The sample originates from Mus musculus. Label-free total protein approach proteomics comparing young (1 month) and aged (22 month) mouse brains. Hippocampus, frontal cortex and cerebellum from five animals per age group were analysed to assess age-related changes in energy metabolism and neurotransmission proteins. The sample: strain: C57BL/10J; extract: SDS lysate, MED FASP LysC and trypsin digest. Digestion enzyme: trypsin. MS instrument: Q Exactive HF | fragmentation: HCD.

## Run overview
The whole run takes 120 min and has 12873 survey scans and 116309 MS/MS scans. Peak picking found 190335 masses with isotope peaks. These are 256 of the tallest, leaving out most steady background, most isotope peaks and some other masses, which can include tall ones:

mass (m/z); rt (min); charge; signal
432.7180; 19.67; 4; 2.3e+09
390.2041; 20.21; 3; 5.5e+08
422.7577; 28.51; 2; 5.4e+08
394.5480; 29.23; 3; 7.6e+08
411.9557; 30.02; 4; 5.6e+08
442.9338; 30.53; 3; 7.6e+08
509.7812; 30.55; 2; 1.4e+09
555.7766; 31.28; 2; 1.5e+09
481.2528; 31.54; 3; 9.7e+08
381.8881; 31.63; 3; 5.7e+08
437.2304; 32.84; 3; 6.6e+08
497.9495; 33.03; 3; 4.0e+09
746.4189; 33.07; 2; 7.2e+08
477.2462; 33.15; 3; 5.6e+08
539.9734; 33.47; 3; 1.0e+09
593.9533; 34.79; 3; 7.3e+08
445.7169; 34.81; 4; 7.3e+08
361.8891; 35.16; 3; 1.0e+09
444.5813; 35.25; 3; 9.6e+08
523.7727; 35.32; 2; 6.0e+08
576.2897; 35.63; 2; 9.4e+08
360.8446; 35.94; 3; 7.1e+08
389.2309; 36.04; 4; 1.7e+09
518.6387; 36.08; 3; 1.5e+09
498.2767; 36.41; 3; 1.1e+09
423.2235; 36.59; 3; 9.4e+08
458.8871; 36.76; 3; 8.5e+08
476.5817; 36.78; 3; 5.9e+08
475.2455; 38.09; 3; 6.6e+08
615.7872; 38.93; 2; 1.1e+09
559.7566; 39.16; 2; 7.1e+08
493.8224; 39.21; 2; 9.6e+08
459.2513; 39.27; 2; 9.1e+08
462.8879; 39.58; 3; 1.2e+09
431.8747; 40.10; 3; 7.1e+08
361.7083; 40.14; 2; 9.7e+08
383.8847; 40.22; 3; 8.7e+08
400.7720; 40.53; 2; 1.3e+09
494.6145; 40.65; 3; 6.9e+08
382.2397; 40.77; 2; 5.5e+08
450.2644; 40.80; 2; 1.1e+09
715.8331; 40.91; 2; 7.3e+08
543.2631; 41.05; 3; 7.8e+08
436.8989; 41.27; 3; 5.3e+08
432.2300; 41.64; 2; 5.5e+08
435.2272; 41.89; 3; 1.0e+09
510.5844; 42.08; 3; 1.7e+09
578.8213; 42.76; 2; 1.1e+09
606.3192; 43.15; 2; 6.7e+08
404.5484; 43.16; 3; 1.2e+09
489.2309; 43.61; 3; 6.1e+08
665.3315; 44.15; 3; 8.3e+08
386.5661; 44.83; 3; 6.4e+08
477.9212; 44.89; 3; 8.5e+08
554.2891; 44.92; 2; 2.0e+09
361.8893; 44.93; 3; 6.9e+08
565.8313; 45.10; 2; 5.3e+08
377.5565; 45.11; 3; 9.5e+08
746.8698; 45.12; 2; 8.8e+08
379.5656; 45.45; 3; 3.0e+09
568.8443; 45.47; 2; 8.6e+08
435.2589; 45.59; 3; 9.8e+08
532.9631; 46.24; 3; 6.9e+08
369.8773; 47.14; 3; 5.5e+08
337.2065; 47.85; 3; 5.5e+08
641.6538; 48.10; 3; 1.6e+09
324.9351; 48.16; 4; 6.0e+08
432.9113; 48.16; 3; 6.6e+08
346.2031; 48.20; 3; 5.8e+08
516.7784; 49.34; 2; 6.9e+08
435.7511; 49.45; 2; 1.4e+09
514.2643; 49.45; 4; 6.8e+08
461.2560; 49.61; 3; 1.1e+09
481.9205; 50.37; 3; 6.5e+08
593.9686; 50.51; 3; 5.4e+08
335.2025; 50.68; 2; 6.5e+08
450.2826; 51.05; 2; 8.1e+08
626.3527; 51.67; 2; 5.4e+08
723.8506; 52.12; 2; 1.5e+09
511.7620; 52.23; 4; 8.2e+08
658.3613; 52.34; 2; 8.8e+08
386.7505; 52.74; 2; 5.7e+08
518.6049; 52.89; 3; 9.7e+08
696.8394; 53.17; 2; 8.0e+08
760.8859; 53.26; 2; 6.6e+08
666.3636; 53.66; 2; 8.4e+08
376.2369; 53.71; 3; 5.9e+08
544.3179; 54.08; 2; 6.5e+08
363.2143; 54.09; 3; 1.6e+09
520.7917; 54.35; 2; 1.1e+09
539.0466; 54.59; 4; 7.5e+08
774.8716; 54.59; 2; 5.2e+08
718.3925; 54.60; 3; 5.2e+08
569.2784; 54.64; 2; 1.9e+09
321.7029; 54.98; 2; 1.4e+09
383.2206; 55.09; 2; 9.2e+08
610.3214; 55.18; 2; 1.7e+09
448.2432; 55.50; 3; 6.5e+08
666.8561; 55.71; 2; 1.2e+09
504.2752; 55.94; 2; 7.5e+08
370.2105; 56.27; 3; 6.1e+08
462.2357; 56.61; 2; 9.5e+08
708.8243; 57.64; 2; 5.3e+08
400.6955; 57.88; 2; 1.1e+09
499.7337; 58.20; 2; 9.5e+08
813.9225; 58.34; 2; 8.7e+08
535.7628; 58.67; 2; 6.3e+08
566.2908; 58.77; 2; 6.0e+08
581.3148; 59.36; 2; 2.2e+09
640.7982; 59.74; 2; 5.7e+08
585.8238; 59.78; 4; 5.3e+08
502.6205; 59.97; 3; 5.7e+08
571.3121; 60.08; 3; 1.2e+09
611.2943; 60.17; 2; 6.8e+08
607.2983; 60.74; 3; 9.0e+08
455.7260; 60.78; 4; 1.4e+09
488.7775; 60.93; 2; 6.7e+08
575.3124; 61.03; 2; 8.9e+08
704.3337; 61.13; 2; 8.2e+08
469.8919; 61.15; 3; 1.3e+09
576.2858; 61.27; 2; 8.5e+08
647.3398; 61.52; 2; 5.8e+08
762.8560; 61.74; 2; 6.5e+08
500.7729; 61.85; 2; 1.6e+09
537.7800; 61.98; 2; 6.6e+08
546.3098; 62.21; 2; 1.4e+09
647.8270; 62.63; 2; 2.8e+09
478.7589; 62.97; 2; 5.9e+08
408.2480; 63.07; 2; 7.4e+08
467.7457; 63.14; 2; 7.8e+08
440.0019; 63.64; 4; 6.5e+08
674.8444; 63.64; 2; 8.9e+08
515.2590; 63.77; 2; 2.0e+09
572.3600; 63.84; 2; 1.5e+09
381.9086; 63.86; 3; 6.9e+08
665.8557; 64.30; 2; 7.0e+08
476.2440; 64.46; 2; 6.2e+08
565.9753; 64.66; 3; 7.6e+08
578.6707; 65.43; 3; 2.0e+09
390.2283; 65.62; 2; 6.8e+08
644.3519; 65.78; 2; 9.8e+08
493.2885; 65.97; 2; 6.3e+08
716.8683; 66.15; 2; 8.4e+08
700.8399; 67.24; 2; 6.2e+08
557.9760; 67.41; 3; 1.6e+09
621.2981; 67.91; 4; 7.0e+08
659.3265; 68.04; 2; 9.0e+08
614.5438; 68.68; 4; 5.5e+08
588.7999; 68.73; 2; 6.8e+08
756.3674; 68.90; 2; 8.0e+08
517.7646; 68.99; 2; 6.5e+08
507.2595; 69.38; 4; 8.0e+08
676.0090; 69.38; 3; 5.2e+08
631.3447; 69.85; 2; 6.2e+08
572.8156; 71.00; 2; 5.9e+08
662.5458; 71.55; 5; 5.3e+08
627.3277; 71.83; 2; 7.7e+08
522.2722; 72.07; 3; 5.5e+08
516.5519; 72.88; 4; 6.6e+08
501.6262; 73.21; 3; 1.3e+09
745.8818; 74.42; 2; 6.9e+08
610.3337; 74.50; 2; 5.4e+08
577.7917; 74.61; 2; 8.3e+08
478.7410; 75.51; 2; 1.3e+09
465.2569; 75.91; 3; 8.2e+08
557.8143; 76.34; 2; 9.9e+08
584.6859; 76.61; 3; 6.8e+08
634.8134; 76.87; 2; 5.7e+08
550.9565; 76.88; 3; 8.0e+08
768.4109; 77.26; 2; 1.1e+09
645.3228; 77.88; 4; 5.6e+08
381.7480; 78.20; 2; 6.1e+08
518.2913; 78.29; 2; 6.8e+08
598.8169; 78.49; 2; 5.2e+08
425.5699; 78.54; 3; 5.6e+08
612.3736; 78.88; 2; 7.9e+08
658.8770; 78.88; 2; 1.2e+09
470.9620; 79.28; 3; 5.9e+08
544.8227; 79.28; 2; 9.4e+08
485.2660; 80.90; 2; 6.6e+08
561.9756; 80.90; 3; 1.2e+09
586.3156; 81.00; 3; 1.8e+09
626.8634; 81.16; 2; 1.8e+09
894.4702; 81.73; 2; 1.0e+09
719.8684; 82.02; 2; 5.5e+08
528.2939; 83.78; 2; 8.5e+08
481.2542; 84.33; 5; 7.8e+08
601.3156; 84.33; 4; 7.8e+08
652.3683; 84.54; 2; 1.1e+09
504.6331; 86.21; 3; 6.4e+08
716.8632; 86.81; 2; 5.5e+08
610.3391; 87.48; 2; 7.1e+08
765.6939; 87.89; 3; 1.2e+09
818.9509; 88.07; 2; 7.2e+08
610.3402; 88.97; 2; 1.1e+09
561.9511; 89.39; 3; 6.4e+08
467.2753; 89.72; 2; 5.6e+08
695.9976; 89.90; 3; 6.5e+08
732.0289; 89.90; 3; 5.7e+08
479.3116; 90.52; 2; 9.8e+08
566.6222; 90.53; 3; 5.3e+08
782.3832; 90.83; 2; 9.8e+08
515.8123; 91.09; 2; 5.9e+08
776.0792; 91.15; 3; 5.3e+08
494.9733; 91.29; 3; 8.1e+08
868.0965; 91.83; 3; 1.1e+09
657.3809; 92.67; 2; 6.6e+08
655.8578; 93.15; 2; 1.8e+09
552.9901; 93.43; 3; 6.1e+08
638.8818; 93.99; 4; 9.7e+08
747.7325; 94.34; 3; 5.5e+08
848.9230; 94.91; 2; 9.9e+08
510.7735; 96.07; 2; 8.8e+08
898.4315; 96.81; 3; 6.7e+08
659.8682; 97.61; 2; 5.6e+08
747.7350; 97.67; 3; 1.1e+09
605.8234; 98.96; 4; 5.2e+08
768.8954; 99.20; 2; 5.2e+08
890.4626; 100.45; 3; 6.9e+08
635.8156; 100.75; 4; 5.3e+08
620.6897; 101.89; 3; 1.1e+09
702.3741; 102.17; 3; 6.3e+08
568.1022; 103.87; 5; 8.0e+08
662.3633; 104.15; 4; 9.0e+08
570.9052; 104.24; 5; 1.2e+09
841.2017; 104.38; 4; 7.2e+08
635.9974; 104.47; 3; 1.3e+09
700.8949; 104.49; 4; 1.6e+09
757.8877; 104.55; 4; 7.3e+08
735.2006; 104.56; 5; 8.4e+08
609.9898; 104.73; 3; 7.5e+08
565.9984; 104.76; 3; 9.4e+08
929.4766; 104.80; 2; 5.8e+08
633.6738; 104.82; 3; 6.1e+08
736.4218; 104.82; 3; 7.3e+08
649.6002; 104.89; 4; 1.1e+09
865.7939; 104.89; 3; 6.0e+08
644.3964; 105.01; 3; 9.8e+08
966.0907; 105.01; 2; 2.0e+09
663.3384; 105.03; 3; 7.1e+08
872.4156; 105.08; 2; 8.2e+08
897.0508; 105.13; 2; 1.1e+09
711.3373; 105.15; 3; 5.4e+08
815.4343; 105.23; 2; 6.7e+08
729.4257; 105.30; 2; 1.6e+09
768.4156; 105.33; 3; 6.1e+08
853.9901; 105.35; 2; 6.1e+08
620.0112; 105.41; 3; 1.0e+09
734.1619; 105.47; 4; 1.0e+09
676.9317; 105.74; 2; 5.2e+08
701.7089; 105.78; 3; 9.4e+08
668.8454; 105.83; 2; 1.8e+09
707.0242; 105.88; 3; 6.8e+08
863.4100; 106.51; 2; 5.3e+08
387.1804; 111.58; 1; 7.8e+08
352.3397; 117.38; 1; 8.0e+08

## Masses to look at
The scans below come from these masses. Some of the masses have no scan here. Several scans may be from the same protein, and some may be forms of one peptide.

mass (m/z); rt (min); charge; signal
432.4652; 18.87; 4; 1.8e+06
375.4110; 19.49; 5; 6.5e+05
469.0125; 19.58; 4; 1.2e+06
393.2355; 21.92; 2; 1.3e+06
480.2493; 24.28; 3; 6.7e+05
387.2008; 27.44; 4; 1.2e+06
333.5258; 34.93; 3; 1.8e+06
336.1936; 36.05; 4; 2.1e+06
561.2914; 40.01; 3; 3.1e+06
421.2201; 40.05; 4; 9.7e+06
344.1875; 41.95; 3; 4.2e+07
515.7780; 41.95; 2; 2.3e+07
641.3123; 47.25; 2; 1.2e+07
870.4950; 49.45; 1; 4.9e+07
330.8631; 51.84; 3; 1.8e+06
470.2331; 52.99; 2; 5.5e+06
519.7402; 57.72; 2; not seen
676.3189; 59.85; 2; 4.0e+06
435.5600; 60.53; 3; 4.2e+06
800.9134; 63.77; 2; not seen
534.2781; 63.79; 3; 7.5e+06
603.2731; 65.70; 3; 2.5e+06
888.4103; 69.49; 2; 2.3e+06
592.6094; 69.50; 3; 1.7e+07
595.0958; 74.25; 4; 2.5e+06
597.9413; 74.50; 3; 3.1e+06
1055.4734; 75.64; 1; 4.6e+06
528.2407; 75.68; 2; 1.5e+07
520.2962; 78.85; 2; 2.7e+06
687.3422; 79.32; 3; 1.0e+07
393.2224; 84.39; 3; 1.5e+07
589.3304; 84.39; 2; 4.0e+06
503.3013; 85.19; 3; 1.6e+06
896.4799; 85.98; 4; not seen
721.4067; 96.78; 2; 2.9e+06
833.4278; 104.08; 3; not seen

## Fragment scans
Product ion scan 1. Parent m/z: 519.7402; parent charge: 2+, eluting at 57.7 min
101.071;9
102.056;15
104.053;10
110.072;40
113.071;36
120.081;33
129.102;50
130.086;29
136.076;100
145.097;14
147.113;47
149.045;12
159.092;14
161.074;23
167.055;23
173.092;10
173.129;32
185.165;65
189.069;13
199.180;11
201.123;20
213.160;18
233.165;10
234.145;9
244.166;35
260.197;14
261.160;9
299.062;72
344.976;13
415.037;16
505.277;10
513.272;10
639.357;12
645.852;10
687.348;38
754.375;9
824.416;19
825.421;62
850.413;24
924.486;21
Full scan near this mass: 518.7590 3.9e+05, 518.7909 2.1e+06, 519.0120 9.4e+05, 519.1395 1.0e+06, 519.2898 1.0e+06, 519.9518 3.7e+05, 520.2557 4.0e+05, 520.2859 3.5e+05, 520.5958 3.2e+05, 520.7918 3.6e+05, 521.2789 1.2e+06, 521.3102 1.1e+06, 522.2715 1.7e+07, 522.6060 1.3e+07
Sequences that fit:
* GMYGAEWPK (prob. 0.99)
From: Glycolipid transfer protein (Gltp, Q9JL62)
Identified fragments: y1 147.113; y2 244.166; y6 687.348; y7 850.413; b2 189.069; y1-H2O 129.102; y1-NH3 130.086; a2 161.074; imm(E) 102.056; imm(M) 104.053; imm(Y) 136.076; imm(W) 159.092

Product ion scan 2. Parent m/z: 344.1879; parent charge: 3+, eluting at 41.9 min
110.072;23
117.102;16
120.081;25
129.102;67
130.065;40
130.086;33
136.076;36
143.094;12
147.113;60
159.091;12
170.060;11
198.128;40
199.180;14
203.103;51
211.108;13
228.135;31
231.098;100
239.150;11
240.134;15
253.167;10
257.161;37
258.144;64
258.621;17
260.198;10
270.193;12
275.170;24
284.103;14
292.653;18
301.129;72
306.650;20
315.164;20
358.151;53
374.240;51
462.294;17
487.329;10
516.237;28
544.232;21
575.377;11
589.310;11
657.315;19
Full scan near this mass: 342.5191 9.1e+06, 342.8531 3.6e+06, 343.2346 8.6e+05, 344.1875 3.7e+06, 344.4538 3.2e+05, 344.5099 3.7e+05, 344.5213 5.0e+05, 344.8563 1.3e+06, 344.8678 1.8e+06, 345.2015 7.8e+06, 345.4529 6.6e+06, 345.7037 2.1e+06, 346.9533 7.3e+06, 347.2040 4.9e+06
Sequences that fit:
* YHGWLVQK (prob. 0.99)
From: Glycolipid transfer protein (Gltp, Q9JL62)
Identified fragments: y1 147.113; y2 275.170; y3 374.240; y4 487.329; b2 301.129; b3 358.151; b4 544.232; b5 657.315; y1-H2O 129.102; y1-NH3 130.086; y2-H2O 257.161; y2-NH3 258.144; a4 516.237; int VQ 228.135; imm(H) 110.072; imm(Y) 136.076; imm(W) 159.091

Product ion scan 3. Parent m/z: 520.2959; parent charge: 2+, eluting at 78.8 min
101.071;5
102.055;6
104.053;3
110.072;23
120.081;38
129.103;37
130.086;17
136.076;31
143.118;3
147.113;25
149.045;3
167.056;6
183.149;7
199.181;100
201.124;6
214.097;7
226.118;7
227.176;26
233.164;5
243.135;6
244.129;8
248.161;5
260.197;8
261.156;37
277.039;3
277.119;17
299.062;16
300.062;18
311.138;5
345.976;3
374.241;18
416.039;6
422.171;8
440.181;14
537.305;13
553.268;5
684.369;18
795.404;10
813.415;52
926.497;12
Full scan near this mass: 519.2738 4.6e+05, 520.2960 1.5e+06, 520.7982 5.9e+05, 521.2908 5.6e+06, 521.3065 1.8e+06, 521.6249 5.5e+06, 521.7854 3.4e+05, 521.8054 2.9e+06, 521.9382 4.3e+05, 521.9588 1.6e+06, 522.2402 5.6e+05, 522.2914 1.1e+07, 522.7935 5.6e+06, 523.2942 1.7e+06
Sequences that fit:
* LIEFYLNK (prob. 0.99)
From: Nuclear receptor coactivator 7 (Ncoa7, Q6DFV7)
Identified fragments: y1 147.113; y2 261.156; y3 374.241; y4 537.305; y5 684.369; y6 813.415; y7 926.497; b2 227.176; y1-H2O 129.103; y1-NH3 130.086; y2-NH3 244.129; y6-H2O 795.404; a2 199.181; int IE 243.135; int EF 277.119; int FY 311.138; int EFY-H2O 422.171; int EFY 440.181; int IEFY 553.268; imm(E) 102.055; imm(F) 120.081; imm(Y) 136.076

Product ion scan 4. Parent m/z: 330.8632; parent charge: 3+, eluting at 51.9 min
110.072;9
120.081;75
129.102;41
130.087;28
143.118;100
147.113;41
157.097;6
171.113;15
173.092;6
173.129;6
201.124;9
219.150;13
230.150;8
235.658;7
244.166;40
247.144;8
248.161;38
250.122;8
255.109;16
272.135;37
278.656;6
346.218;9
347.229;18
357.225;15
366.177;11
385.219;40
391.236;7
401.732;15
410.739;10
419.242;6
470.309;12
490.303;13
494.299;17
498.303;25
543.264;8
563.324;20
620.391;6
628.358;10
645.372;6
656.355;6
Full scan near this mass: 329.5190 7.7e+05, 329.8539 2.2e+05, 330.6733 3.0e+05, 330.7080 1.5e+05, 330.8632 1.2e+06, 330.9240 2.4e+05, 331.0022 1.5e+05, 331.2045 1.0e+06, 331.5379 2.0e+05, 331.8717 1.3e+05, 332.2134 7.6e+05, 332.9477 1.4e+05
Sequences that fit:
* GLEAFRGLK (prob. 0.90)
* TVRIWSTK (prob. 0.05)
More than one peptide fits the precursor and some of the fragments.
From: Hydroxymethylglutaryl-CoA synthase, mitochondrial (Hmgcs2, P54869)
Identified fragments, taking the likeliest candidate: y1 147.113; y5 620.391; y6++ 346.218; y7++ 410.739; b2 171.113; y1-H2O 129.102; y1-NH3 130.087; y7-H2O++ 401.732; b6-H2O 656.355; a2 143.118; imm(F) 120.081

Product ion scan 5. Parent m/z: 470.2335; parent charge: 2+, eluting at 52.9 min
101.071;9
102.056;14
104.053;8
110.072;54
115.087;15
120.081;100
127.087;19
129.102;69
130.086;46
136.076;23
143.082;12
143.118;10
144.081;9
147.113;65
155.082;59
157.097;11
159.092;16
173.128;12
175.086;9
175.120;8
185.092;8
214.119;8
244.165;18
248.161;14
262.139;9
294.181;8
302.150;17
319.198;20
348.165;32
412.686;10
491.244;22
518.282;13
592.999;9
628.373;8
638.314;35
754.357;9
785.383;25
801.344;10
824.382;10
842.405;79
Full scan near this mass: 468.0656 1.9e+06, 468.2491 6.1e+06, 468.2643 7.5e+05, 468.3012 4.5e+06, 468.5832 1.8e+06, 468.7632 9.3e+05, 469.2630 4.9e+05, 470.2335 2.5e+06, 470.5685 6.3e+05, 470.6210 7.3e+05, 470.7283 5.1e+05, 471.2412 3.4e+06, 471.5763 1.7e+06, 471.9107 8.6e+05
Sequences that fit:
* PGFFGDATK (prob. 0.99)
From: Basement membrane-specific heparan sulfate proteoglycan core protein (Hspg2, Q05793)
Identified fragments: y1 147.113; y2 248.161; y3 319.198; y5 491.244; y6 638.314; y7 785.383; y8 842.405; b2 155.082; b3 302.150; y1-H2O 129.102; y1-NH3 130.086; a2 127.087; imm(F) 120.081

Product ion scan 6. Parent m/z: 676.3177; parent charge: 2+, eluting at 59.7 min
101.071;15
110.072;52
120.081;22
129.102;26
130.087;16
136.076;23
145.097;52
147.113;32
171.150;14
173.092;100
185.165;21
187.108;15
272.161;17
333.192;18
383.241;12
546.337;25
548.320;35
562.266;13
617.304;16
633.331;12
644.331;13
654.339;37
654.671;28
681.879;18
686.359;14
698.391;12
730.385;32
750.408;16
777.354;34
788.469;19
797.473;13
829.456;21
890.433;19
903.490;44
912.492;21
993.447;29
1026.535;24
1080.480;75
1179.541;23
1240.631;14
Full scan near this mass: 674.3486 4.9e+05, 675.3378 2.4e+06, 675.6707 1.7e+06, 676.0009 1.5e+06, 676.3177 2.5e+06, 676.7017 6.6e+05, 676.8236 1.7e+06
Sequences that fit:
* TAVSCLSQNDWK (prob. 0.99)
From: DCN1-like protein 1 (Dcun1d1, Q9QZ73)
Identified fragments: y1 147.113; y2 333.192; y4 562.266; y6 777.354; y7 890.433; y8 993.447; y9 1080.480; y10 1179.541; b2 173.092; b3 272.161; y1-H2O 129.102; y1-NH3 130.087; a2 145.097; int VS 187.108; imm(Q) 101.071

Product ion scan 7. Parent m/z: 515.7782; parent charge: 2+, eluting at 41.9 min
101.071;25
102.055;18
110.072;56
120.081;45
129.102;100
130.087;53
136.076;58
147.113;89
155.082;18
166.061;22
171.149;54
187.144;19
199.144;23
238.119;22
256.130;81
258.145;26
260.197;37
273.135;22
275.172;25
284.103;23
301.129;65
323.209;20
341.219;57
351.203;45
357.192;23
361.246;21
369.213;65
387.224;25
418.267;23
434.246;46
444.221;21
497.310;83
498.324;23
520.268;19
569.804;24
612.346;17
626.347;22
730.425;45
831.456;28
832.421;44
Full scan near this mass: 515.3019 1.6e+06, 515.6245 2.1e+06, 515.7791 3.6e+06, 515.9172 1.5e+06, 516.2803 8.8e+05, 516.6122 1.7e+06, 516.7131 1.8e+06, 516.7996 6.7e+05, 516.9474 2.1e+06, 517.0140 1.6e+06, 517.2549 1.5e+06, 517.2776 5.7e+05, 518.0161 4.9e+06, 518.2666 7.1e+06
The same neutral mass as scan 2, in a different charge state and at about the same time. Recurring here: scan 2's b2, y1 and y2.
Sequences that fit:
* YHGWLVQK (prob. 0.99)
From: Glycolipid transfer protein (Gltp, Q9JL62)
Identified fragments: y1 147.113; y2 275.172; y6 730.425; y7++ 434.246; b2 301.129; y1-H2O 129.102; y1-NH3 130.087; y2-NH3 258.145; a2 273.135; int LVQ 341.219; int GWL 357.192; imm(Q) 101.071; imm(H) 110.072; imm(Y) 136.076

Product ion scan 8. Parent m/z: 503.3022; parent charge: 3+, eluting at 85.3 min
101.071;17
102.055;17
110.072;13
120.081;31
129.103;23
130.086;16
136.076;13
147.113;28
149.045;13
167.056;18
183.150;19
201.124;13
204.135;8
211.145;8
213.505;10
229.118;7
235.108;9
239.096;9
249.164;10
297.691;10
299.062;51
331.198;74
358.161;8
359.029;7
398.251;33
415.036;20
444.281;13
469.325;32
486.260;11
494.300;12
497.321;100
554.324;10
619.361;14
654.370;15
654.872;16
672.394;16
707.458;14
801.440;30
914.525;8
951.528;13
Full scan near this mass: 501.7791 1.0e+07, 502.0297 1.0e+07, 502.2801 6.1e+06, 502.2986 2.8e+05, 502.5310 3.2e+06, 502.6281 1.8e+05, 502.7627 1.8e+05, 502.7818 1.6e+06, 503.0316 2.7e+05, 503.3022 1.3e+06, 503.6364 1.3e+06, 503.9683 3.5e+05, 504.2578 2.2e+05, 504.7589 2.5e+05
Sequences that fit:
* RIQVPIEDILPSK (prob. 0.99)
From: Nuclear receptor coactivator 7 (Ncoa7, Q6DFV7)
Identified fragments: y1 147.113; y3 331.198; y4 444.281; y6 672.394; y7 801.440; y8 914.525; b3 398.251; b4 497.321; b4++ 249.164; b5++ 297.691; b6 707.458; b8 951.528; y1-H2O 129.103; y1-NH3 130.086; a4 469.325; int PI-CO 183.150; int DI-CO 201.124; int PI 211.145; int DI 229.118; int IED 358.161; imm(Q) 101.071; imm(E) 102.055

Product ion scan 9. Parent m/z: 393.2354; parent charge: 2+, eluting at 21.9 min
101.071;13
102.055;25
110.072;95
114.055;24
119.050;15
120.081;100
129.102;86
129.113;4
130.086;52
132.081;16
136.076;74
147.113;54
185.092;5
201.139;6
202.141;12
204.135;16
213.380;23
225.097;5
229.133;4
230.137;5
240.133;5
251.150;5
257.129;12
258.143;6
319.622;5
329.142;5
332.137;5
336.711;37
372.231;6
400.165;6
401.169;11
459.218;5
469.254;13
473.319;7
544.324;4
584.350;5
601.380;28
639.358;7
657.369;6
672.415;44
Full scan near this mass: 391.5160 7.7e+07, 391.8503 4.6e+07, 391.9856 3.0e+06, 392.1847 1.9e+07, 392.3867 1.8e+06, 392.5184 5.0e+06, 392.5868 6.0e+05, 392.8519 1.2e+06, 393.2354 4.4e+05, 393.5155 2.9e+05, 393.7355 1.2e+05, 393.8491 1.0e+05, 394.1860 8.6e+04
Sequences that fit:
* [+42.0106]-AAQRLGK (prob. 0.99)
From: Protein phosphatase 1 regulatory subunit 14A (Ppp1r14a, Q91VC7)
Identified fragments: y1 147.113; y2 204.135; y4 473.319; y5 601.380; y6 672.415; y6++ 336.711; b1 114.055; b2 185.092; b4 469.254; b6 639.358; y1-H2O 129.102; y1-NH3 130.086; y5-NH3 584.350; imm(Q) 101.071; imm(R) 129.113

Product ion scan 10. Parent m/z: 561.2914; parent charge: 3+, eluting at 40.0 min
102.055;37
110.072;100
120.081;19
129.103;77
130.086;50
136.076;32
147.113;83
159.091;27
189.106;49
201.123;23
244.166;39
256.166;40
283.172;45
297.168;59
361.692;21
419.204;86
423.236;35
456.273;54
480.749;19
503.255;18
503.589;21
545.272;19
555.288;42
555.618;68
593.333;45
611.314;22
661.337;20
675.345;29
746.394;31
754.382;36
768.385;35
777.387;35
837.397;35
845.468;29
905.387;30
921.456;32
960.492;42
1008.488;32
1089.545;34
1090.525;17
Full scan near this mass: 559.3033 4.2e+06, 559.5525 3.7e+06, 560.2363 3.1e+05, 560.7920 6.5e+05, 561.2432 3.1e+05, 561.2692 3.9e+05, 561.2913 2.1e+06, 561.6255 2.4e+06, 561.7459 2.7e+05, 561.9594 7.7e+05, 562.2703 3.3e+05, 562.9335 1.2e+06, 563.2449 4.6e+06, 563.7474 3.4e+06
Sequences that fit:
* RWIHEDVERQWK (prob. 0.99)
From: Calumenin (Calu, O35887)
Identified fragments: y1 147.113; y5 746.394; y6 845.468; y6++ 423.236; y7 960.492; y7++ 480.749; y8 1089.545; y8++ 545.272; b3 456.273; b4 593.333; b4++ 297.168; b5++ 361.692; b6 837.397; b6++ 419.204; b9++ 611.314; b10++ 675.345; b11++ 768.385; y1-H2O 129.103; y1-NH3 130.086; y10-H2O++ 661.337; y11-H2O++ 754.382; p-H2O+++ 555.288; p-NH3+++ 555.618; imm(E) 102.055; imm(H) 110.072; imm(W) 159.091

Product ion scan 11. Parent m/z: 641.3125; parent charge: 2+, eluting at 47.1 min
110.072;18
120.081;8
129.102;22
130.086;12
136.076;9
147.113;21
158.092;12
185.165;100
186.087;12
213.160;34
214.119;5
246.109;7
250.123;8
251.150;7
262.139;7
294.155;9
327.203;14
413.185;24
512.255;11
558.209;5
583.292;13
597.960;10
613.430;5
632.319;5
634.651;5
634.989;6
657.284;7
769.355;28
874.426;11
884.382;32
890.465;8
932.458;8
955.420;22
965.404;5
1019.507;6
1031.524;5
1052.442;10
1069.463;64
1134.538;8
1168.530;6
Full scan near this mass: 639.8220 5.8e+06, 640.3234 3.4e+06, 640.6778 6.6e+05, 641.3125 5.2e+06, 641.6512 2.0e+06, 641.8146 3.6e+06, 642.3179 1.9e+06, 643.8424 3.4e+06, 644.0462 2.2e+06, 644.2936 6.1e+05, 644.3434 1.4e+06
Sequences that fit:
* LVNADGEAVYCK (prob. 0.99)
From: Catalase (Cat, P24270)
Identified fragments: y1 147.113; y2 250.123; y3 413.185; y4 512.255; y5 583.292; y7 769.355; y8 884.382; y9 955.420; y10 1069.463; y11 1168.530; b2 213.160; b3 327.203; y1-H2O 129.102; y1-NH3 130.086; y10-NH3 1052.442; a2 185.165; int NA-CO 158.092; int NA 186.087; int VN 214.119; imm(Y) 136.076

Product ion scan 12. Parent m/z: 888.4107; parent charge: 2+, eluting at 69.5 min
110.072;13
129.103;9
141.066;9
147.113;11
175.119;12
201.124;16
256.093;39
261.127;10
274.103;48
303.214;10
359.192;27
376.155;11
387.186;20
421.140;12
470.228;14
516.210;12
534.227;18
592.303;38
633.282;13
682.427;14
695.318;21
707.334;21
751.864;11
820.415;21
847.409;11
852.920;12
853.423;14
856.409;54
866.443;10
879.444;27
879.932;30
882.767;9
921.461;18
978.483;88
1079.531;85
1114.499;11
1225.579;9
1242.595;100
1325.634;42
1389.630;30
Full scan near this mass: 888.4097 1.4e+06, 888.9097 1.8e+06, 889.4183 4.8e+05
Sequences that fit:
* GTDIM[+15.9949]YTGTLDCWRK (prob. 0.99)
From: ADP/ATP translocase 2 (Slc25a5, P51881)
Identified fragments: y1 147.113; y2 303.214; y4 592.303; y5 707.334; y6 820.415; y7 921.461; y8 978.483; y9 1079.531; y10 1242.595; y11 1389.630; y11++ 695.318; y12++ 751.864; b3 274.103; b4 387.186; b5 534.227; y1-H2O 129.103; y10-NH3 1225.579; y11-CH4SO 1325.634; b2-H2O 141.066; b3-H2O 256.093; b5-CH4SO 470.228; b5-H2O 516.210; a4 359.192; p-CH4SO++ 856.409; int IM[+15.9949] 261.127; int DIM[+15.9949] 376.155

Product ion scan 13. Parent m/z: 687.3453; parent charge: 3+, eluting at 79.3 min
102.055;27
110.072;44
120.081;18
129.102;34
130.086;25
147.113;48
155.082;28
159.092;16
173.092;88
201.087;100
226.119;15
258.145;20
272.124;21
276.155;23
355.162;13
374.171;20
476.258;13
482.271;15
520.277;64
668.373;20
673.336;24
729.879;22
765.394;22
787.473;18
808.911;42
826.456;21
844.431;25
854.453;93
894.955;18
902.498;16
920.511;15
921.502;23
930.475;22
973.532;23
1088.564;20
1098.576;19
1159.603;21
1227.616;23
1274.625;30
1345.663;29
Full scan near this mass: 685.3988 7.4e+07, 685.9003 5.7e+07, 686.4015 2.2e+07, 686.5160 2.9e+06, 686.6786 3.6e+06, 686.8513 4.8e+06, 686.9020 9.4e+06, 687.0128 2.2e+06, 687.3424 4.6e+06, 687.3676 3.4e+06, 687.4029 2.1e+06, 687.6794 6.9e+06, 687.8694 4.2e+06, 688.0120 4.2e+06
Sequences that fit:
* AEATASALADADADLEERLK (prob. 0.99)
From: Charged multivesicular body protein 2a (Chmp2a, Q9DB34)
Identified fragments: y1 147.113; y6 787.473; y7 902.498; y8 973.532; y9 1088.564; y10 1159.603; y11 1274.625; y12 1345.663; y12++ 673.336; y13++ 729.879; y14++ 765.394; y15++ 808.911; y16++ 844.431; y17++ 894.955; y18++ 930.475; b2 201.087; b3 272.124; y1-H2O 129.102; y1-NH3 130.086; b4-H2O 355.162; a2 173.092; imm(E) 102.055

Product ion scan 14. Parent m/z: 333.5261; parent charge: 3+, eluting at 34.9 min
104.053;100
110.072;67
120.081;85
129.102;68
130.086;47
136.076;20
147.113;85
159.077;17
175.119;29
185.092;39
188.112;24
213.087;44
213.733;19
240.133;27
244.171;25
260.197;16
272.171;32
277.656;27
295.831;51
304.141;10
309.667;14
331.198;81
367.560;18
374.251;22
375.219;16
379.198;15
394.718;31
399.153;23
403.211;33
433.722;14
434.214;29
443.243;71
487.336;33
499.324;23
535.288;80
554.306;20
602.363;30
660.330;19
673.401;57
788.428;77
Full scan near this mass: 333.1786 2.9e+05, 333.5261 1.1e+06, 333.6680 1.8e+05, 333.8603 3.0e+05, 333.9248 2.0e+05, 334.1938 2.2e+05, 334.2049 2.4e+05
Sequences that fit:
* LPDADLARK (prob. 0.99)
From: Nuclear receptor coactivator 7 (Ncoa7, Q6DFV7)
Identified fragments: y1 147.113; y3 374.251; y4 487.336; y4++ 244.171; y5 602.363; y6 673.401; y7 788.428; y7++ 394.718; y8++ 443.243; y8+++ 295.831; y1-H2O 129.102; y1-NH3 130.086; b4-H2O 379.198; int PDAD 399.153

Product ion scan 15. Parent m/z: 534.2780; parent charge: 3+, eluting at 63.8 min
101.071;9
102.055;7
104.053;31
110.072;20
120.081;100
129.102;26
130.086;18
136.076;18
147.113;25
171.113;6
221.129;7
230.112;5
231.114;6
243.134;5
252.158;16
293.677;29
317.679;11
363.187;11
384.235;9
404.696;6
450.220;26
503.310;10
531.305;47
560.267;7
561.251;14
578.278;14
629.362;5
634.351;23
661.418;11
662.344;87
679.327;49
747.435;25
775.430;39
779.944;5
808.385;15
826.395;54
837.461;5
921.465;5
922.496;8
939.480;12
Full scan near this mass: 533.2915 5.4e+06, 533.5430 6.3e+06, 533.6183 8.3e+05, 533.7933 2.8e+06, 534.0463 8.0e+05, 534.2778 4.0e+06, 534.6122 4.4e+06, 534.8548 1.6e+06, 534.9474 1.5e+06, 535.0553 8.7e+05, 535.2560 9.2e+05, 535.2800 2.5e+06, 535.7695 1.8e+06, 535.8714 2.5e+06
Sequences that fit:
* VRQFMIFTQSSEK (prob. 0.99)
From: DCN1-like protein 1 (Dcun1d1, Q9QZ73)
Identified fragments: y1 147.113; y3 363.187; y4 450.220; y5 578.278; y6 679.327; y7 826.395; y8 939.480; b3 384.235; b4 531.305; b5 662.344; b6 775.430; b7 922.496; y1-H2O 129.102; y1-NH3 130.086; y5-H2O 560.267; y5-NH3 561.251; y7-H2O 808.385; y7-H2O++ 404.696; y8-H2O 921.465; b2-NH3++ 120.081; a4 503.310; a5 634.351; a6 747.435; int TQ 230.112; imm(Q) 101.071; imm(E) 102.055; imm(M) 104.053

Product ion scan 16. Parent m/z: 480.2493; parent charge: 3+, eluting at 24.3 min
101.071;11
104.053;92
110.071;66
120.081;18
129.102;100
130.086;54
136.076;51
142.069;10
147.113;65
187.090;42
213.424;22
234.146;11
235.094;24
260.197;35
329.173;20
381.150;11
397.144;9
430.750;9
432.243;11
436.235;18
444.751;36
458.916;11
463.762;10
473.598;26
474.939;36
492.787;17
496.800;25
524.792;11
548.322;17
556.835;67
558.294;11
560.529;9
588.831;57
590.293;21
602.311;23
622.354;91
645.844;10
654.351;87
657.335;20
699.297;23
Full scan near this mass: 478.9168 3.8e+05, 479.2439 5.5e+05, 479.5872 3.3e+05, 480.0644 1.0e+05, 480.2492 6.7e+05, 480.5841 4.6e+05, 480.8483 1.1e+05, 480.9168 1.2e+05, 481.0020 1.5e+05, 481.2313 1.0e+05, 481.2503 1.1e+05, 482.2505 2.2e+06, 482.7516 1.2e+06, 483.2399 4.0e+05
Sequences that fit: none found

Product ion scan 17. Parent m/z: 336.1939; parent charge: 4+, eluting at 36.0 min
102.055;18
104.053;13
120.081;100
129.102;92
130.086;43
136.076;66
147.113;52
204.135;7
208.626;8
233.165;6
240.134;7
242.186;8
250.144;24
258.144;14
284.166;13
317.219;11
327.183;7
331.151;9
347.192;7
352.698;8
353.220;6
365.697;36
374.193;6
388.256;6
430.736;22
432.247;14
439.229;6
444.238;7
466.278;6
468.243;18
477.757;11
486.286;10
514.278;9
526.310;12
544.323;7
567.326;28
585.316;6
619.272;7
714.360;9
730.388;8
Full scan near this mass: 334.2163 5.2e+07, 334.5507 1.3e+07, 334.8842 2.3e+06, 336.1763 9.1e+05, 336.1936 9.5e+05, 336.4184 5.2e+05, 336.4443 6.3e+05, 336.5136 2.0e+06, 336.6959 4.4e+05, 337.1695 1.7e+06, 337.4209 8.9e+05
Sequences that fit:
* KLEQLYTRYK (prob. 0.99)
From: DCN1-like protein 1 (Dcun1d1, Q9QZ73)
Identified fragments: y1 147.113; y3 466.278; y4 567.326; y4++ 284.166; y5 730.388; y5++ 365.697; b2 242.186; y1-H2O 129.102; y1-NH3 130.086; y7-NH3++ 477.757; b3-H2O 353.220; imm(E) 102.055; imm(Y) 136.076

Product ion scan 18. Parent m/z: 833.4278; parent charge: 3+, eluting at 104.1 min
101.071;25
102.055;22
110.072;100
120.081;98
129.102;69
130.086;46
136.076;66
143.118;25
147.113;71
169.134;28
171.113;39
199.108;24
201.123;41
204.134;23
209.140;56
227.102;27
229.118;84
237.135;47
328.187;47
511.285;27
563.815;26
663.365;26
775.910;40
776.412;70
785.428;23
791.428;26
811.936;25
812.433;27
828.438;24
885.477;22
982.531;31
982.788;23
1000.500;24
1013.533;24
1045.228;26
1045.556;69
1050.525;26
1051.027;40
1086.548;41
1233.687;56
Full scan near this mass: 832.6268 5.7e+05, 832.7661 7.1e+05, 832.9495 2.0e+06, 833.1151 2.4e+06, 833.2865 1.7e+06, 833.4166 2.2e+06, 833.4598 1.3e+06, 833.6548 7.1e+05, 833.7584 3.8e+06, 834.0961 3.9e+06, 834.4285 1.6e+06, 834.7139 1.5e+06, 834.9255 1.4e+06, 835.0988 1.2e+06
Sequences that fit:
* LDVATDNFFQNPELYIRESVK (prob. 0.90)
From: DCN1-like protein 1 (Dcun1d1, Q9QZ73)
Identified fragments: y1 147.113; y10 1233.687; y13++ 811.936; y17++ 1050.525; b2 229.118; b3 328.187; y1-H2O 129.102; y1-NH3 130.086; a2 201.123; imm(Q) 101.071; imm(E) 102.055; imm(F) 120.081; imm(Y) 136.076; y13++ isotope 812.433; y17++ isotope 1051.027

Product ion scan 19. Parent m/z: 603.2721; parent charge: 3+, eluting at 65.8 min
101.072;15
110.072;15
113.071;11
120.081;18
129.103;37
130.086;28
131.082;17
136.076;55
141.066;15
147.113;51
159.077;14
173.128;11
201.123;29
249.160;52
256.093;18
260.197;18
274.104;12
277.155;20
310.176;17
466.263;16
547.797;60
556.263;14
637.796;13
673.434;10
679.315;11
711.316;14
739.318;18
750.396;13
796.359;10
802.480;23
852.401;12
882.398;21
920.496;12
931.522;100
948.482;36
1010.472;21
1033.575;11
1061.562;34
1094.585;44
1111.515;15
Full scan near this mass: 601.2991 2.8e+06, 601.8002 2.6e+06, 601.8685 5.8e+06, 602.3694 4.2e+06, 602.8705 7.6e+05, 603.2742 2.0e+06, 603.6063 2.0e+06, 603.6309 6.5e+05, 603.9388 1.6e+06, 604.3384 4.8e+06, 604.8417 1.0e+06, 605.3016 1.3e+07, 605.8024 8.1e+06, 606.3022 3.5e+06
Sequences that fit:
* GTDIM[+15.9949]YTGTLDCW[+31.9898]RK (prob. 0.45)
* GTDIM[+15.9949]YTGTLDC[+31.9898]WRK (prob. 0.40)
Same sequence; the site is what is uncertain.
From: ADP/ATP translocase 2 (Slc25a5, P51881)
Identified fragments, taking the likeliest candidate: y1 147.113; y5 739.318; y6 852.401; y8 1010.472; y9 1111.515; y9++ 556.263; y10++ 637.796; y11++ 711.316; b2 159.077; b3 274.104; y1-H2O 129.103; y1-NH3 130.086; y11-CH4SO++ 679.315; b2-H2O 141.066; b3-H2O 256.093; a2 131.082; imm(Y) 136.076

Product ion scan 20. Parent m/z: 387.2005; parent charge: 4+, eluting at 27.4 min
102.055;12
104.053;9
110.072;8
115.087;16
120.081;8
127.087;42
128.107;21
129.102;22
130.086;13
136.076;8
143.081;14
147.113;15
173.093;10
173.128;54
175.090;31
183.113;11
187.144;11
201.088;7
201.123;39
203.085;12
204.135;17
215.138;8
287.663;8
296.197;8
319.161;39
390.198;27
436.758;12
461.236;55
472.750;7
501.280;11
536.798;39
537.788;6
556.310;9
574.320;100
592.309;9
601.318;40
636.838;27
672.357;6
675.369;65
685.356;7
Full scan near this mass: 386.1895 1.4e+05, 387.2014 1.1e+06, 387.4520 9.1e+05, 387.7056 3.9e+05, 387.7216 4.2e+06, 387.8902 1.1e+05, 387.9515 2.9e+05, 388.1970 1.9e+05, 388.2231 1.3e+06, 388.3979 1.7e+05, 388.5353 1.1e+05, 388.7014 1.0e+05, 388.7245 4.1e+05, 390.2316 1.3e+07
Sequences that fit:
* AMAAEAEAAREARAK (prob. 0.99)
From: Stomatin (Stom, P54116)
Identified fragments: y1 147.113; y8++ 436.758; y9++ 501.280; y10++ 536.798; y11++ 601.318; y12++ 636.838; y13++ 672.357; b2 203.085; y1-H2O 129.102; y1-NH3 130.086; y2-NH3 201.123; y11-H2O++ 592.309; a2 175.090; int AA-CO 115.087; int AA 143.081; int AE-CO 173.093; int AE 201.088; imm(E) 102.055; imm(M) 104.053

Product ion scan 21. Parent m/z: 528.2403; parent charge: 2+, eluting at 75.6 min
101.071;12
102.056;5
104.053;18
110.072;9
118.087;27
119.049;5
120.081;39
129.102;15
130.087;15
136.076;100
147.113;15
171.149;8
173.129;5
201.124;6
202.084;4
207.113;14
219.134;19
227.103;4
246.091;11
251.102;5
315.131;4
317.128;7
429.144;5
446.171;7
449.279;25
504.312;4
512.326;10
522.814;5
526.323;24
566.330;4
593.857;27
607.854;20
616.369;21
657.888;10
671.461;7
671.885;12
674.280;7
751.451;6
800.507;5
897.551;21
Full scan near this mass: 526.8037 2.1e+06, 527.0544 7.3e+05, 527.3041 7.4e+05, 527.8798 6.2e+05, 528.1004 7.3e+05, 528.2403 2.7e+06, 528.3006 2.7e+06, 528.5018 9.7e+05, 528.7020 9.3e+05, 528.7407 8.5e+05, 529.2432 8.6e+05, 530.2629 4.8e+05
Sequences that fit:
* MNAELDYTV (prob. 0.99)
From: Glycolipid transfer protein (Gltp, Q9JL62)
Identified fragments: y1 118.087; y2 219.134; b2 246.091; b3 317.128; b4 446.171; b6 674.280; y2-H2O 201.124; b4-NH3 429.144; int NAE 315.131; imm(E) 102.056; imm(M) 104.053; imm(Y) 136.076

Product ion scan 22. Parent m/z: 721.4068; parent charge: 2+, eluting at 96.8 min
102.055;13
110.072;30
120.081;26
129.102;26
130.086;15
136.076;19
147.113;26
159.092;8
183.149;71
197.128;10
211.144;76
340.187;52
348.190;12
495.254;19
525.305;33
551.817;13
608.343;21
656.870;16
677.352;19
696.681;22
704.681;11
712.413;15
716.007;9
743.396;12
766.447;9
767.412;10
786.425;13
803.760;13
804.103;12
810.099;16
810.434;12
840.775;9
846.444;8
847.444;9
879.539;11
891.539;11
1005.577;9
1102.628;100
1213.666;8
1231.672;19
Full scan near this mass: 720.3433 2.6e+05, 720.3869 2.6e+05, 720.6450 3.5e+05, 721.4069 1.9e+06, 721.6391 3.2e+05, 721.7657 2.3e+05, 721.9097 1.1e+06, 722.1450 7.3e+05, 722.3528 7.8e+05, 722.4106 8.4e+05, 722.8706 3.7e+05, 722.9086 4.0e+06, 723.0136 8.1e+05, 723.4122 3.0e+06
Sequences that fit:
* PLEPNGILLFSGGK (prob. 0.99)
From: Basement membrane-specific heparan sulfate proteoglycan core protein (Hspg2, Q05793)
Identified fragments: y1 147.113; y4 348.190; y5 495.254; y6 608.343; y9 891.539; y10 1005.577; y11 1102.628; y11++ 551.817; y12 1231.672; b2 211.144; b3 340.187; y1-H2O 129.102; y1-NH3 130.086; y12-H2O 1213.666; a2 183.149; imm(E) 102.055; imm(F) 120.081

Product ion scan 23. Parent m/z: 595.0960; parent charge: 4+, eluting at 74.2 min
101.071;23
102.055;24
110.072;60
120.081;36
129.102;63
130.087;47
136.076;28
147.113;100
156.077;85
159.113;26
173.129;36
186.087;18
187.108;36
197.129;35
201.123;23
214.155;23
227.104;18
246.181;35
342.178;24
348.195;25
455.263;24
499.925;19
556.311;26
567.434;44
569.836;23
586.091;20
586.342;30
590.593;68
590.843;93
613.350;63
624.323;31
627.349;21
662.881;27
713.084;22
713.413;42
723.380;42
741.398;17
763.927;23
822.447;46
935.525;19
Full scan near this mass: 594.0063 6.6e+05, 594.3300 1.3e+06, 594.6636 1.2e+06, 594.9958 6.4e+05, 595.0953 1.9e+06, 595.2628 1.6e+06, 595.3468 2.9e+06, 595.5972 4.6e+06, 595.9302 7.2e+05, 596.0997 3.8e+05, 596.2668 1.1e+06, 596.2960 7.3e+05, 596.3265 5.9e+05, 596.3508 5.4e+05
Sequences that fit:
* QLENRVVLTVSSGGQHTVLLVK (prob. 0.90)
From: Regulator of chromosome condensation (Rcc1, Q8VE37)
Identified fragments: y1 147.113; y2 246.181; y11++ 569.836; y12++ 613.350; y13++ 662.881; y14++ 713.413; y1-H2O 129.102; y1-NH3 130.087; b6-NH3 723.380; b7-NH3 822.447; b8-NH3 935.525; a1 101.071; a2 214.155; p-H2O++++ 590.593; p-NH3++++ 590.843; int VS-CO 159.113; int TV-CO 173.129; int GQ 186.087; int VS 187.108; int TV 201.123; imm(E) 102.055; imm(H) 110.072

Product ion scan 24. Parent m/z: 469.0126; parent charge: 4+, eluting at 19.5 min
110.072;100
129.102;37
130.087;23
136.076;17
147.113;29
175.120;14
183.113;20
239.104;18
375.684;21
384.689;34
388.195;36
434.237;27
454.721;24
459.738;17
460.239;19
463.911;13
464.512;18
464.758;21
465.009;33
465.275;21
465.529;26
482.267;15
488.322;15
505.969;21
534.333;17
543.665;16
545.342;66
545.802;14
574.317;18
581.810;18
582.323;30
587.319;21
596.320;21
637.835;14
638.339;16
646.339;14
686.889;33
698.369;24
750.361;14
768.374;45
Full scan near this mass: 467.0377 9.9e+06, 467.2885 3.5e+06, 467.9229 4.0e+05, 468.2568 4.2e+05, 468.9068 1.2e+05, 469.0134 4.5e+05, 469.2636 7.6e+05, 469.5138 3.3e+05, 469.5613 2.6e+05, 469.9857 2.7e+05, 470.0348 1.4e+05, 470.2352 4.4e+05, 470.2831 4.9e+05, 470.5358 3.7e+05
Sequences that fit:
* RGSSLPARHQTHGSLLR (prob. 0.90)
From: Basement membrane-specific heparan sulfate proteoglycan core protein (Hspg2, Q05793)
Identified fragments: y1 175.120; y4 488.322; y5 545.342; y12++ 686.889; b4 388.195; b10++ 545.802; b11++ 596.320; b11-H2O++ 587.319; p-H2O++++ 464.512; p-NH3++++ 464.758; imm(H) 110.072; p-NH3++++ isotope 465.009

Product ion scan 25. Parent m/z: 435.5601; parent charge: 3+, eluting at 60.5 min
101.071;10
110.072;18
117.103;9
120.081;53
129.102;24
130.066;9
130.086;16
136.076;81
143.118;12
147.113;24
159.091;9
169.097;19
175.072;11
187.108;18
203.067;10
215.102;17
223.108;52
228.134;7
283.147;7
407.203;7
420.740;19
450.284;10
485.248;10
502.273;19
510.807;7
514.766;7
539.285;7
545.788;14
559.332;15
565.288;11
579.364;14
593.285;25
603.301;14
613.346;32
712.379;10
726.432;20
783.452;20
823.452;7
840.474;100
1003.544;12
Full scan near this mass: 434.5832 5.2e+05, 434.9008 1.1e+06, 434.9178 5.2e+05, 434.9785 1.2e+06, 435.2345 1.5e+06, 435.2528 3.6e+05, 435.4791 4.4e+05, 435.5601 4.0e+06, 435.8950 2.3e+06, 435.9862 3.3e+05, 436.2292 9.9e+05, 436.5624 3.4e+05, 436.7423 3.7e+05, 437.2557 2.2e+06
Sequences that fit:
* VDSYGGFLRYK (prob. 0.99)
From: Basement membrane-specific heparan sulfate proteoglycan core protein (Hspg2, Q05793)
Identified fragments: y1 147.113; y4 579.364; y5 726.432; y6 783.452; y7 840.474; y7++ 420.740; y8 1003.544; y8++ 502.273; y9++ 545.788; y10++ 603.301; b2 215.102; y1-H2O 129.102; y1-NH3 130.086; y7-NH3 823.452; a2 187.108; int DS-CO 175.072; int DS 203.067; imm(F) 120.081; imm(Y) 136.076

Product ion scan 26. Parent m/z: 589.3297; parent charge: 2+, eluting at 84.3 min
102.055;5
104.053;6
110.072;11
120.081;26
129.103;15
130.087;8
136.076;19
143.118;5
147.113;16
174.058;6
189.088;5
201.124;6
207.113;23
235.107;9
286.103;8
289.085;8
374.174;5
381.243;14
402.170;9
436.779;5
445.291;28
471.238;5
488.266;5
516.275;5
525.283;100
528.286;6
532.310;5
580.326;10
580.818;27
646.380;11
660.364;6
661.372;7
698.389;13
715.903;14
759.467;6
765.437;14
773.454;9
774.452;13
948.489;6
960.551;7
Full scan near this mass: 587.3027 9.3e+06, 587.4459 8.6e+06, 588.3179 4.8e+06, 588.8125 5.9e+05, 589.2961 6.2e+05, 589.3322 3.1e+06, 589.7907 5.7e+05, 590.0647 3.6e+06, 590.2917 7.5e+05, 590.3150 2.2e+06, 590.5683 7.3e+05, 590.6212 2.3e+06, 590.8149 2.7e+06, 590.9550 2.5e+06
Sequences that fit:
* [+42.0106]-MDLLFGRRK (prob. 0.95)
From: Charged multivesicular body protein 2a (Chmp2a, Q9DB34)
Identified fragments: y1 147.113; y7++ 445.291; b1 174.058; b2 289.085; b3 402.170; b8++ 516.275; y1-H2O 129.103; y1-NH3 130.087; y5-NH3 646.380; y6-NH3 759.467; y7-NH3++ 436.779; a3 374.174; p-H2O++ 580.326; p-NH3++ 580.818; imm(M) 104.053; imm(F) 120.081

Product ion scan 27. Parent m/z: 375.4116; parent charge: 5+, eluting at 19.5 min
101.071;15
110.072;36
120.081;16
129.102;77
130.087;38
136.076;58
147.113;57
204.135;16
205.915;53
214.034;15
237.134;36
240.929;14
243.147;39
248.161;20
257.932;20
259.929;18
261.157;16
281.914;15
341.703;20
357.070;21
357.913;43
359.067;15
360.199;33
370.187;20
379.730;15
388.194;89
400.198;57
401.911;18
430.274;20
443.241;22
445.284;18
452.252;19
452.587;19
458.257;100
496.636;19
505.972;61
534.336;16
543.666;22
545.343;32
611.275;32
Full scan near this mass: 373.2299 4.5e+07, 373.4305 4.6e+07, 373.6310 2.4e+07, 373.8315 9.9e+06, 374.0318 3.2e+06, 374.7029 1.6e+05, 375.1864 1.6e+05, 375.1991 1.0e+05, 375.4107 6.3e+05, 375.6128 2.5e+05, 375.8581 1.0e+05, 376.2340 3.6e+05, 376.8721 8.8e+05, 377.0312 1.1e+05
Sequences that fit:
* RGSSLPARHQTHGSLLR (prob. 0.90)
From: Basement membrane-specific heparan sulfate proteoglycan core protein (Hspg2, Q05793)
Identified fragments: y5 545.343; y6++ 341.703; y12+++ 458.257; b4 388.194; b4-H2O 370.187; a4 360.199; imm(Q) 101.071; imm(H) 110.072

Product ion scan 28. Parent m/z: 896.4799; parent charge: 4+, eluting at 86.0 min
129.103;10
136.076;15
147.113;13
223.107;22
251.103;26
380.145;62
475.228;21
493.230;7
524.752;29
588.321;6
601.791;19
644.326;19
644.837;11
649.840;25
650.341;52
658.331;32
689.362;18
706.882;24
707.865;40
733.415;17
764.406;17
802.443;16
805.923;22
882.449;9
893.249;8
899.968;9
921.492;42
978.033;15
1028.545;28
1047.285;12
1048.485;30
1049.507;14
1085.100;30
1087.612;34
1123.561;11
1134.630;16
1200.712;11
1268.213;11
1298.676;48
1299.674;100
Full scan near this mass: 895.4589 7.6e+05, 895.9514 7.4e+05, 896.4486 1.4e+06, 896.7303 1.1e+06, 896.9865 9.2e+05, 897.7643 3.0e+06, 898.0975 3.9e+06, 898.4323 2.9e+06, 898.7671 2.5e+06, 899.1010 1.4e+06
Sequences that fit:
* VSHRSHNTEPGLVLTLGQGDVGQLGLGESVLERK (prob. 0.90)
From: Regulator of chromosome condensation (Rcc1, Q8VE37)
Identified fragments: y1 147.113; y10 1087.612; y18++ 921.492; y19++ 978.033; y21++ 1085.100; y22++ 1134.630; y25++ 1268.213; b9 1048.485; b9++ 524.752; b11++ 601.791; b12++ 658.331; b13++ 707.865; b14++ 764.406; y1-H2O 129.103; b15-H2O++ 805.923

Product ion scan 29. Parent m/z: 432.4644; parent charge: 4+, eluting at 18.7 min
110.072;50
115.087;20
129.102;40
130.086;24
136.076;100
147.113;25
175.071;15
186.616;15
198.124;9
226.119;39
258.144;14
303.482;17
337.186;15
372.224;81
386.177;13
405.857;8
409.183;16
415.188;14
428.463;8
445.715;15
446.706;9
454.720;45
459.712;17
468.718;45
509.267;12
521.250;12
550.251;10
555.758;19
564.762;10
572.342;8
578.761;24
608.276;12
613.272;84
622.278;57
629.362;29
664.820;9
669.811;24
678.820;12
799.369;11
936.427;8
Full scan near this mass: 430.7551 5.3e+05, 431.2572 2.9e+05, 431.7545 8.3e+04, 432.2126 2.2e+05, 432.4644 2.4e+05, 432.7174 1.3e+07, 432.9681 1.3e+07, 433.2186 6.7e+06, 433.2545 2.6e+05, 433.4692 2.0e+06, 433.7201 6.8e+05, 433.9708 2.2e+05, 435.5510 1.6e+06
Sequences that fit: unknown
Seems to contain ions of: DSHTRTTHYGSLPQK, 4+, precursor 432.72. Ions: y1 147.113; y3 372.224; y5 572.342; y6 629.362; b7 799.369; b8 936.427

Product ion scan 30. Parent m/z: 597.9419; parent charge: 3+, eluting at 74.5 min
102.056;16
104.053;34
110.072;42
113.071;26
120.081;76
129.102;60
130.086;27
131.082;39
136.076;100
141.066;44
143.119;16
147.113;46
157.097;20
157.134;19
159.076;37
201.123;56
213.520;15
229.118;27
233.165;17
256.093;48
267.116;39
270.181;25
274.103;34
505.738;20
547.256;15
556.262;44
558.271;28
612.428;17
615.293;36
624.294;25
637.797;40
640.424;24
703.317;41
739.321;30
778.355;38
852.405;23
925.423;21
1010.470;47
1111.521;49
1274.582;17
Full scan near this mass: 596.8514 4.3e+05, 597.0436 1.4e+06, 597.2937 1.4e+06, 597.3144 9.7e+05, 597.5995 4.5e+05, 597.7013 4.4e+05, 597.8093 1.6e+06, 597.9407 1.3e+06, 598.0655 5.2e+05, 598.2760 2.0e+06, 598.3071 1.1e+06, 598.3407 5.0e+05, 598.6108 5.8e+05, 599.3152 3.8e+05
Sequences that fit:
* GTDIMYTGTLDCW[+31.9898]RK (prob. 0.45)
* GTDIMYTGTLDC[+31.9898]WRK (prob. 0.40)
Same sequence; the site is what is uncertain.
From: ADP/ATP translocase 2 (Slc25a5, P51881)
Identified fragments, taking the likeliest candidate: y1 147.113; y4 624.294; y5 739.321; y6 852.405; y8 1010.470; y8++ 505.738; y9 1111.521; y9++ 556.262; y10 1274.582; y10++ 637.797; y11++ 703.317; b2 159.076; b3 274.103; y1-H2O 129.102; y1-NH3 130.086; y9-H2O++ 547.256; b2-H2O 141.066; b3-H2O 256.093; a2 131.082; int DI-CO 201.123; int DI 229.118; imm(M) 104.053; imm(Y) 136.076

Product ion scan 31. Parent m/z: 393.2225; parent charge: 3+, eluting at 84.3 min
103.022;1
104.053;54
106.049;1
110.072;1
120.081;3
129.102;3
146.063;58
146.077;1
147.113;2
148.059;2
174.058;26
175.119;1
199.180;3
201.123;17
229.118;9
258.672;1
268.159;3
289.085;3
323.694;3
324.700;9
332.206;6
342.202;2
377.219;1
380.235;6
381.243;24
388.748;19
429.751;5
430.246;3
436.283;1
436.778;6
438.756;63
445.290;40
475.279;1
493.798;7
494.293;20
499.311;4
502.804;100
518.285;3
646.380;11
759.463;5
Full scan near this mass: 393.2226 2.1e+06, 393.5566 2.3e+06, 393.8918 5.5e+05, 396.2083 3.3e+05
Same neutral mass as scan 26, at another charge and at about the same time. Shared peaks include that scan's b1, b2, y1 and y7++.
Sequences that fit:
* [+42.0106]-MDLLFGRRK (prob. 0.99)
From: Charged multivesicular body protein 2a (Chmp2a, Q9DB34)
Identified fragments: y1 147.113; y4++ 258.672; y5++ 332.206; y6++ 388.748; y7++ 445.290; y8++ 502.804; b1 174.058; b2 289.085; y1-H2O 129.102; y4-NH3 499.311; y5-NH3 646.380; y5-NH3++ 323.694; y6-NH3 759.463; y6-NH3++ 380.235; y7-NH3++ 436.778; y8-H2O++ 493.798; y8-NH3++ 494.293; a1 146.063; int DL-CO 201.123; int DL 229.118; int DLL 342.202; imm(M) 104.053; imm(F) 120.081

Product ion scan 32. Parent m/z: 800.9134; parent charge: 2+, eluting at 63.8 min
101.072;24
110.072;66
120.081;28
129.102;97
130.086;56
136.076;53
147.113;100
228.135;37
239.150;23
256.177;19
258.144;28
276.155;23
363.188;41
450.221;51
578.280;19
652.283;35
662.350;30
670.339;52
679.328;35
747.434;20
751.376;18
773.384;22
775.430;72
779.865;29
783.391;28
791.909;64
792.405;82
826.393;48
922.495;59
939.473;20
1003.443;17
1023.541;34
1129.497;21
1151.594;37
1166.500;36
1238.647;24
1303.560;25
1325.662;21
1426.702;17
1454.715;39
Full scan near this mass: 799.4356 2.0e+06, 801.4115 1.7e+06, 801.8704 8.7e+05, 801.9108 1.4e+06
Same neutral mass as scan 15, in a different charge state and at about the same time. Recurring here: scan 15's b7, y1, y3, y4, y5, y6, y7 and y8.
Sequences that fit:
* VRQFMIFTQSSEK (prob. 0.99)
From: DCN1-like protein 1 (Dcun1d1, Q9QZ73)
Identified fragments: y1 147.113; y2 276.155; y3 363.188; y4 450.221; y5 578.280; y6 679.328; y7 826.393; y8 939.473; y12++ 751.376; b2 256.177; b5 662.350; b6 775.430; b7 922.495; b8 1023.541; b9 1151.594; b10 1238.647; b11 1325.662; b12 1454.715; y1-H2O 129.102; y1-NH3 130.086; y2-H2O 258.144; b2-NH3 239.150; a6 747.434; p-H2O++ 791.909; p-NH3++ 792.405; imm(Q) 101.072; imm(F) 120.081

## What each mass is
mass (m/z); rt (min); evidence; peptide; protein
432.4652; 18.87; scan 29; unknown; -
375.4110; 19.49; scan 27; RGSSLPARHQTHGSLLR; Hspg2
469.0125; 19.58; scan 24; RGSSLPARHQTHGSLLR; Hspg2
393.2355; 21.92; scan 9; [+42.0106]-AAQRLGK; Ppp1r14a
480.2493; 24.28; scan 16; unknown; -
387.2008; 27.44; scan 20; AMAAEAEAAREARAK; Stom
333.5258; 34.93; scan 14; LPDADLARK; Ncoa7
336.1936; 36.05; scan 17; KLEQLYTRYK; Dcun1d1
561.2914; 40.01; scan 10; RWIHEDVERQWK; Calu
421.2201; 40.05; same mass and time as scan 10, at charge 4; RWIHEDVERQWK; Calu
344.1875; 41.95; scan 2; YHGWLVQK; Gltp
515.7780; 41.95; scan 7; YHGWLVQK; Gltp
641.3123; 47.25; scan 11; LVNADGEAVYCK; Cat
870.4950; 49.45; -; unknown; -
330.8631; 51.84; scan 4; GLEAFRGLK; Hmgcs2
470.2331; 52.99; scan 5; PGFFGDATK; Hspg2
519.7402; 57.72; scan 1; GMYGAEWPK; Gltp
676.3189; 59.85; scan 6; TAVSCLSQNDWK; Dcun1d1
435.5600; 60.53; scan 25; VDSYGGFLRYK; Hspg2
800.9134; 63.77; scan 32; VRQFMIFTQSSEK; Dcun1d1
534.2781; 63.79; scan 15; VRQFMIFTQSSEK; Dcun1d1
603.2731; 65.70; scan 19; GTDIM[+15.9949]YTGTLDCW[+31.9898]RK (site uncertain); Slc25a5
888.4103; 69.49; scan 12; GTDIM[+15.9949]YTGTLDCWRK; Slc25a5
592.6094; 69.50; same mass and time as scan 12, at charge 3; GTDIM[+15.9949]YTGTLDCWRK; Slc25a5
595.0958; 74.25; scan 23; QLENRVVLTVSSGGQHTVLLVK; Rcc1
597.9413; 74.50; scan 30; GTDIMYTGTLDCW[+31.9898]RK (site uncertain); Slc25a5
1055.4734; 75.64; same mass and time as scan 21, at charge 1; MNAELDYTV; Gltp
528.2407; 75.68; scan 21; MNAELDYTV; Gltp
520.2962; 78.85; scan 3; LIEFYLNK; Ncoa7
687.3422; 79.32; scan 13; AEATASALADADADLEERLK; Chmp2a
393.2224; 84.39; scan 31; [+42.0106]-MDLLFGRRK; Chmp2a
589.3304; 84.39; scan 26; [+42.0106]-MDLLFGRRK; Chmp2a
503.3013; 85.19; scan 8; RIQVPIEDILPSK; Ncoa7
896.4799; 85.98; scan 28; VSHRSHNTEPGLVLTLGQGDVGQLGLGESVLERK; Rcc1
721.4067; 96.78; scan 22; PLEPNGILLFSGGK; Hspg2
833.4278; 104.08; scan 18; LDVATDNFFQNPELYIRESVK; Dcun1d1

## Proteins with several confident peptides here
- Scans 1, 2, 7 and 21: 3 peptides of Glycolipid transfer protein (Gltp, Q9JL62). These scans cover residues 79-87, 139-146 and 201-209 of its 209 residues.
- Scans 3, 8 and 14: 3 peptides of Nuclear receptor coactivator 7 (Ncoa7, Q6DFV7). These scans cover residues 193-201, 520-527 and 635-647 of its 943 residues.
- Scans 5, 22, 24, 25 and 27: 4 peptides of Basement membrane-specific heparan sulfate proteoglycan core protein (Hspg2, Q05793). These scans cover residues 607-617, 797-805, 2283-2299 and 3276-3289 of its 3707 residues.
- Scans 6, 15, 17, 18 and 32: 4 peptides of DCN1-like protein 1 (Dcun1d1, Q9QZ73). These scans cover residues 12-57 and 64-73 of its 259 residues.
- Scans 13, 26 and 31: 2 peptides of Charged multivesicular body protein 2a (Chmp2a, Q9DB34). These scans cover residues 1-9 and 198-217 of its 222 residues.
- Scans 23 and 28: 2 peptides of Regulator of chromosome condensation (Rcc1, Q8VE37). These scans cover residues 25-58 and 395-416 of its 421 residues.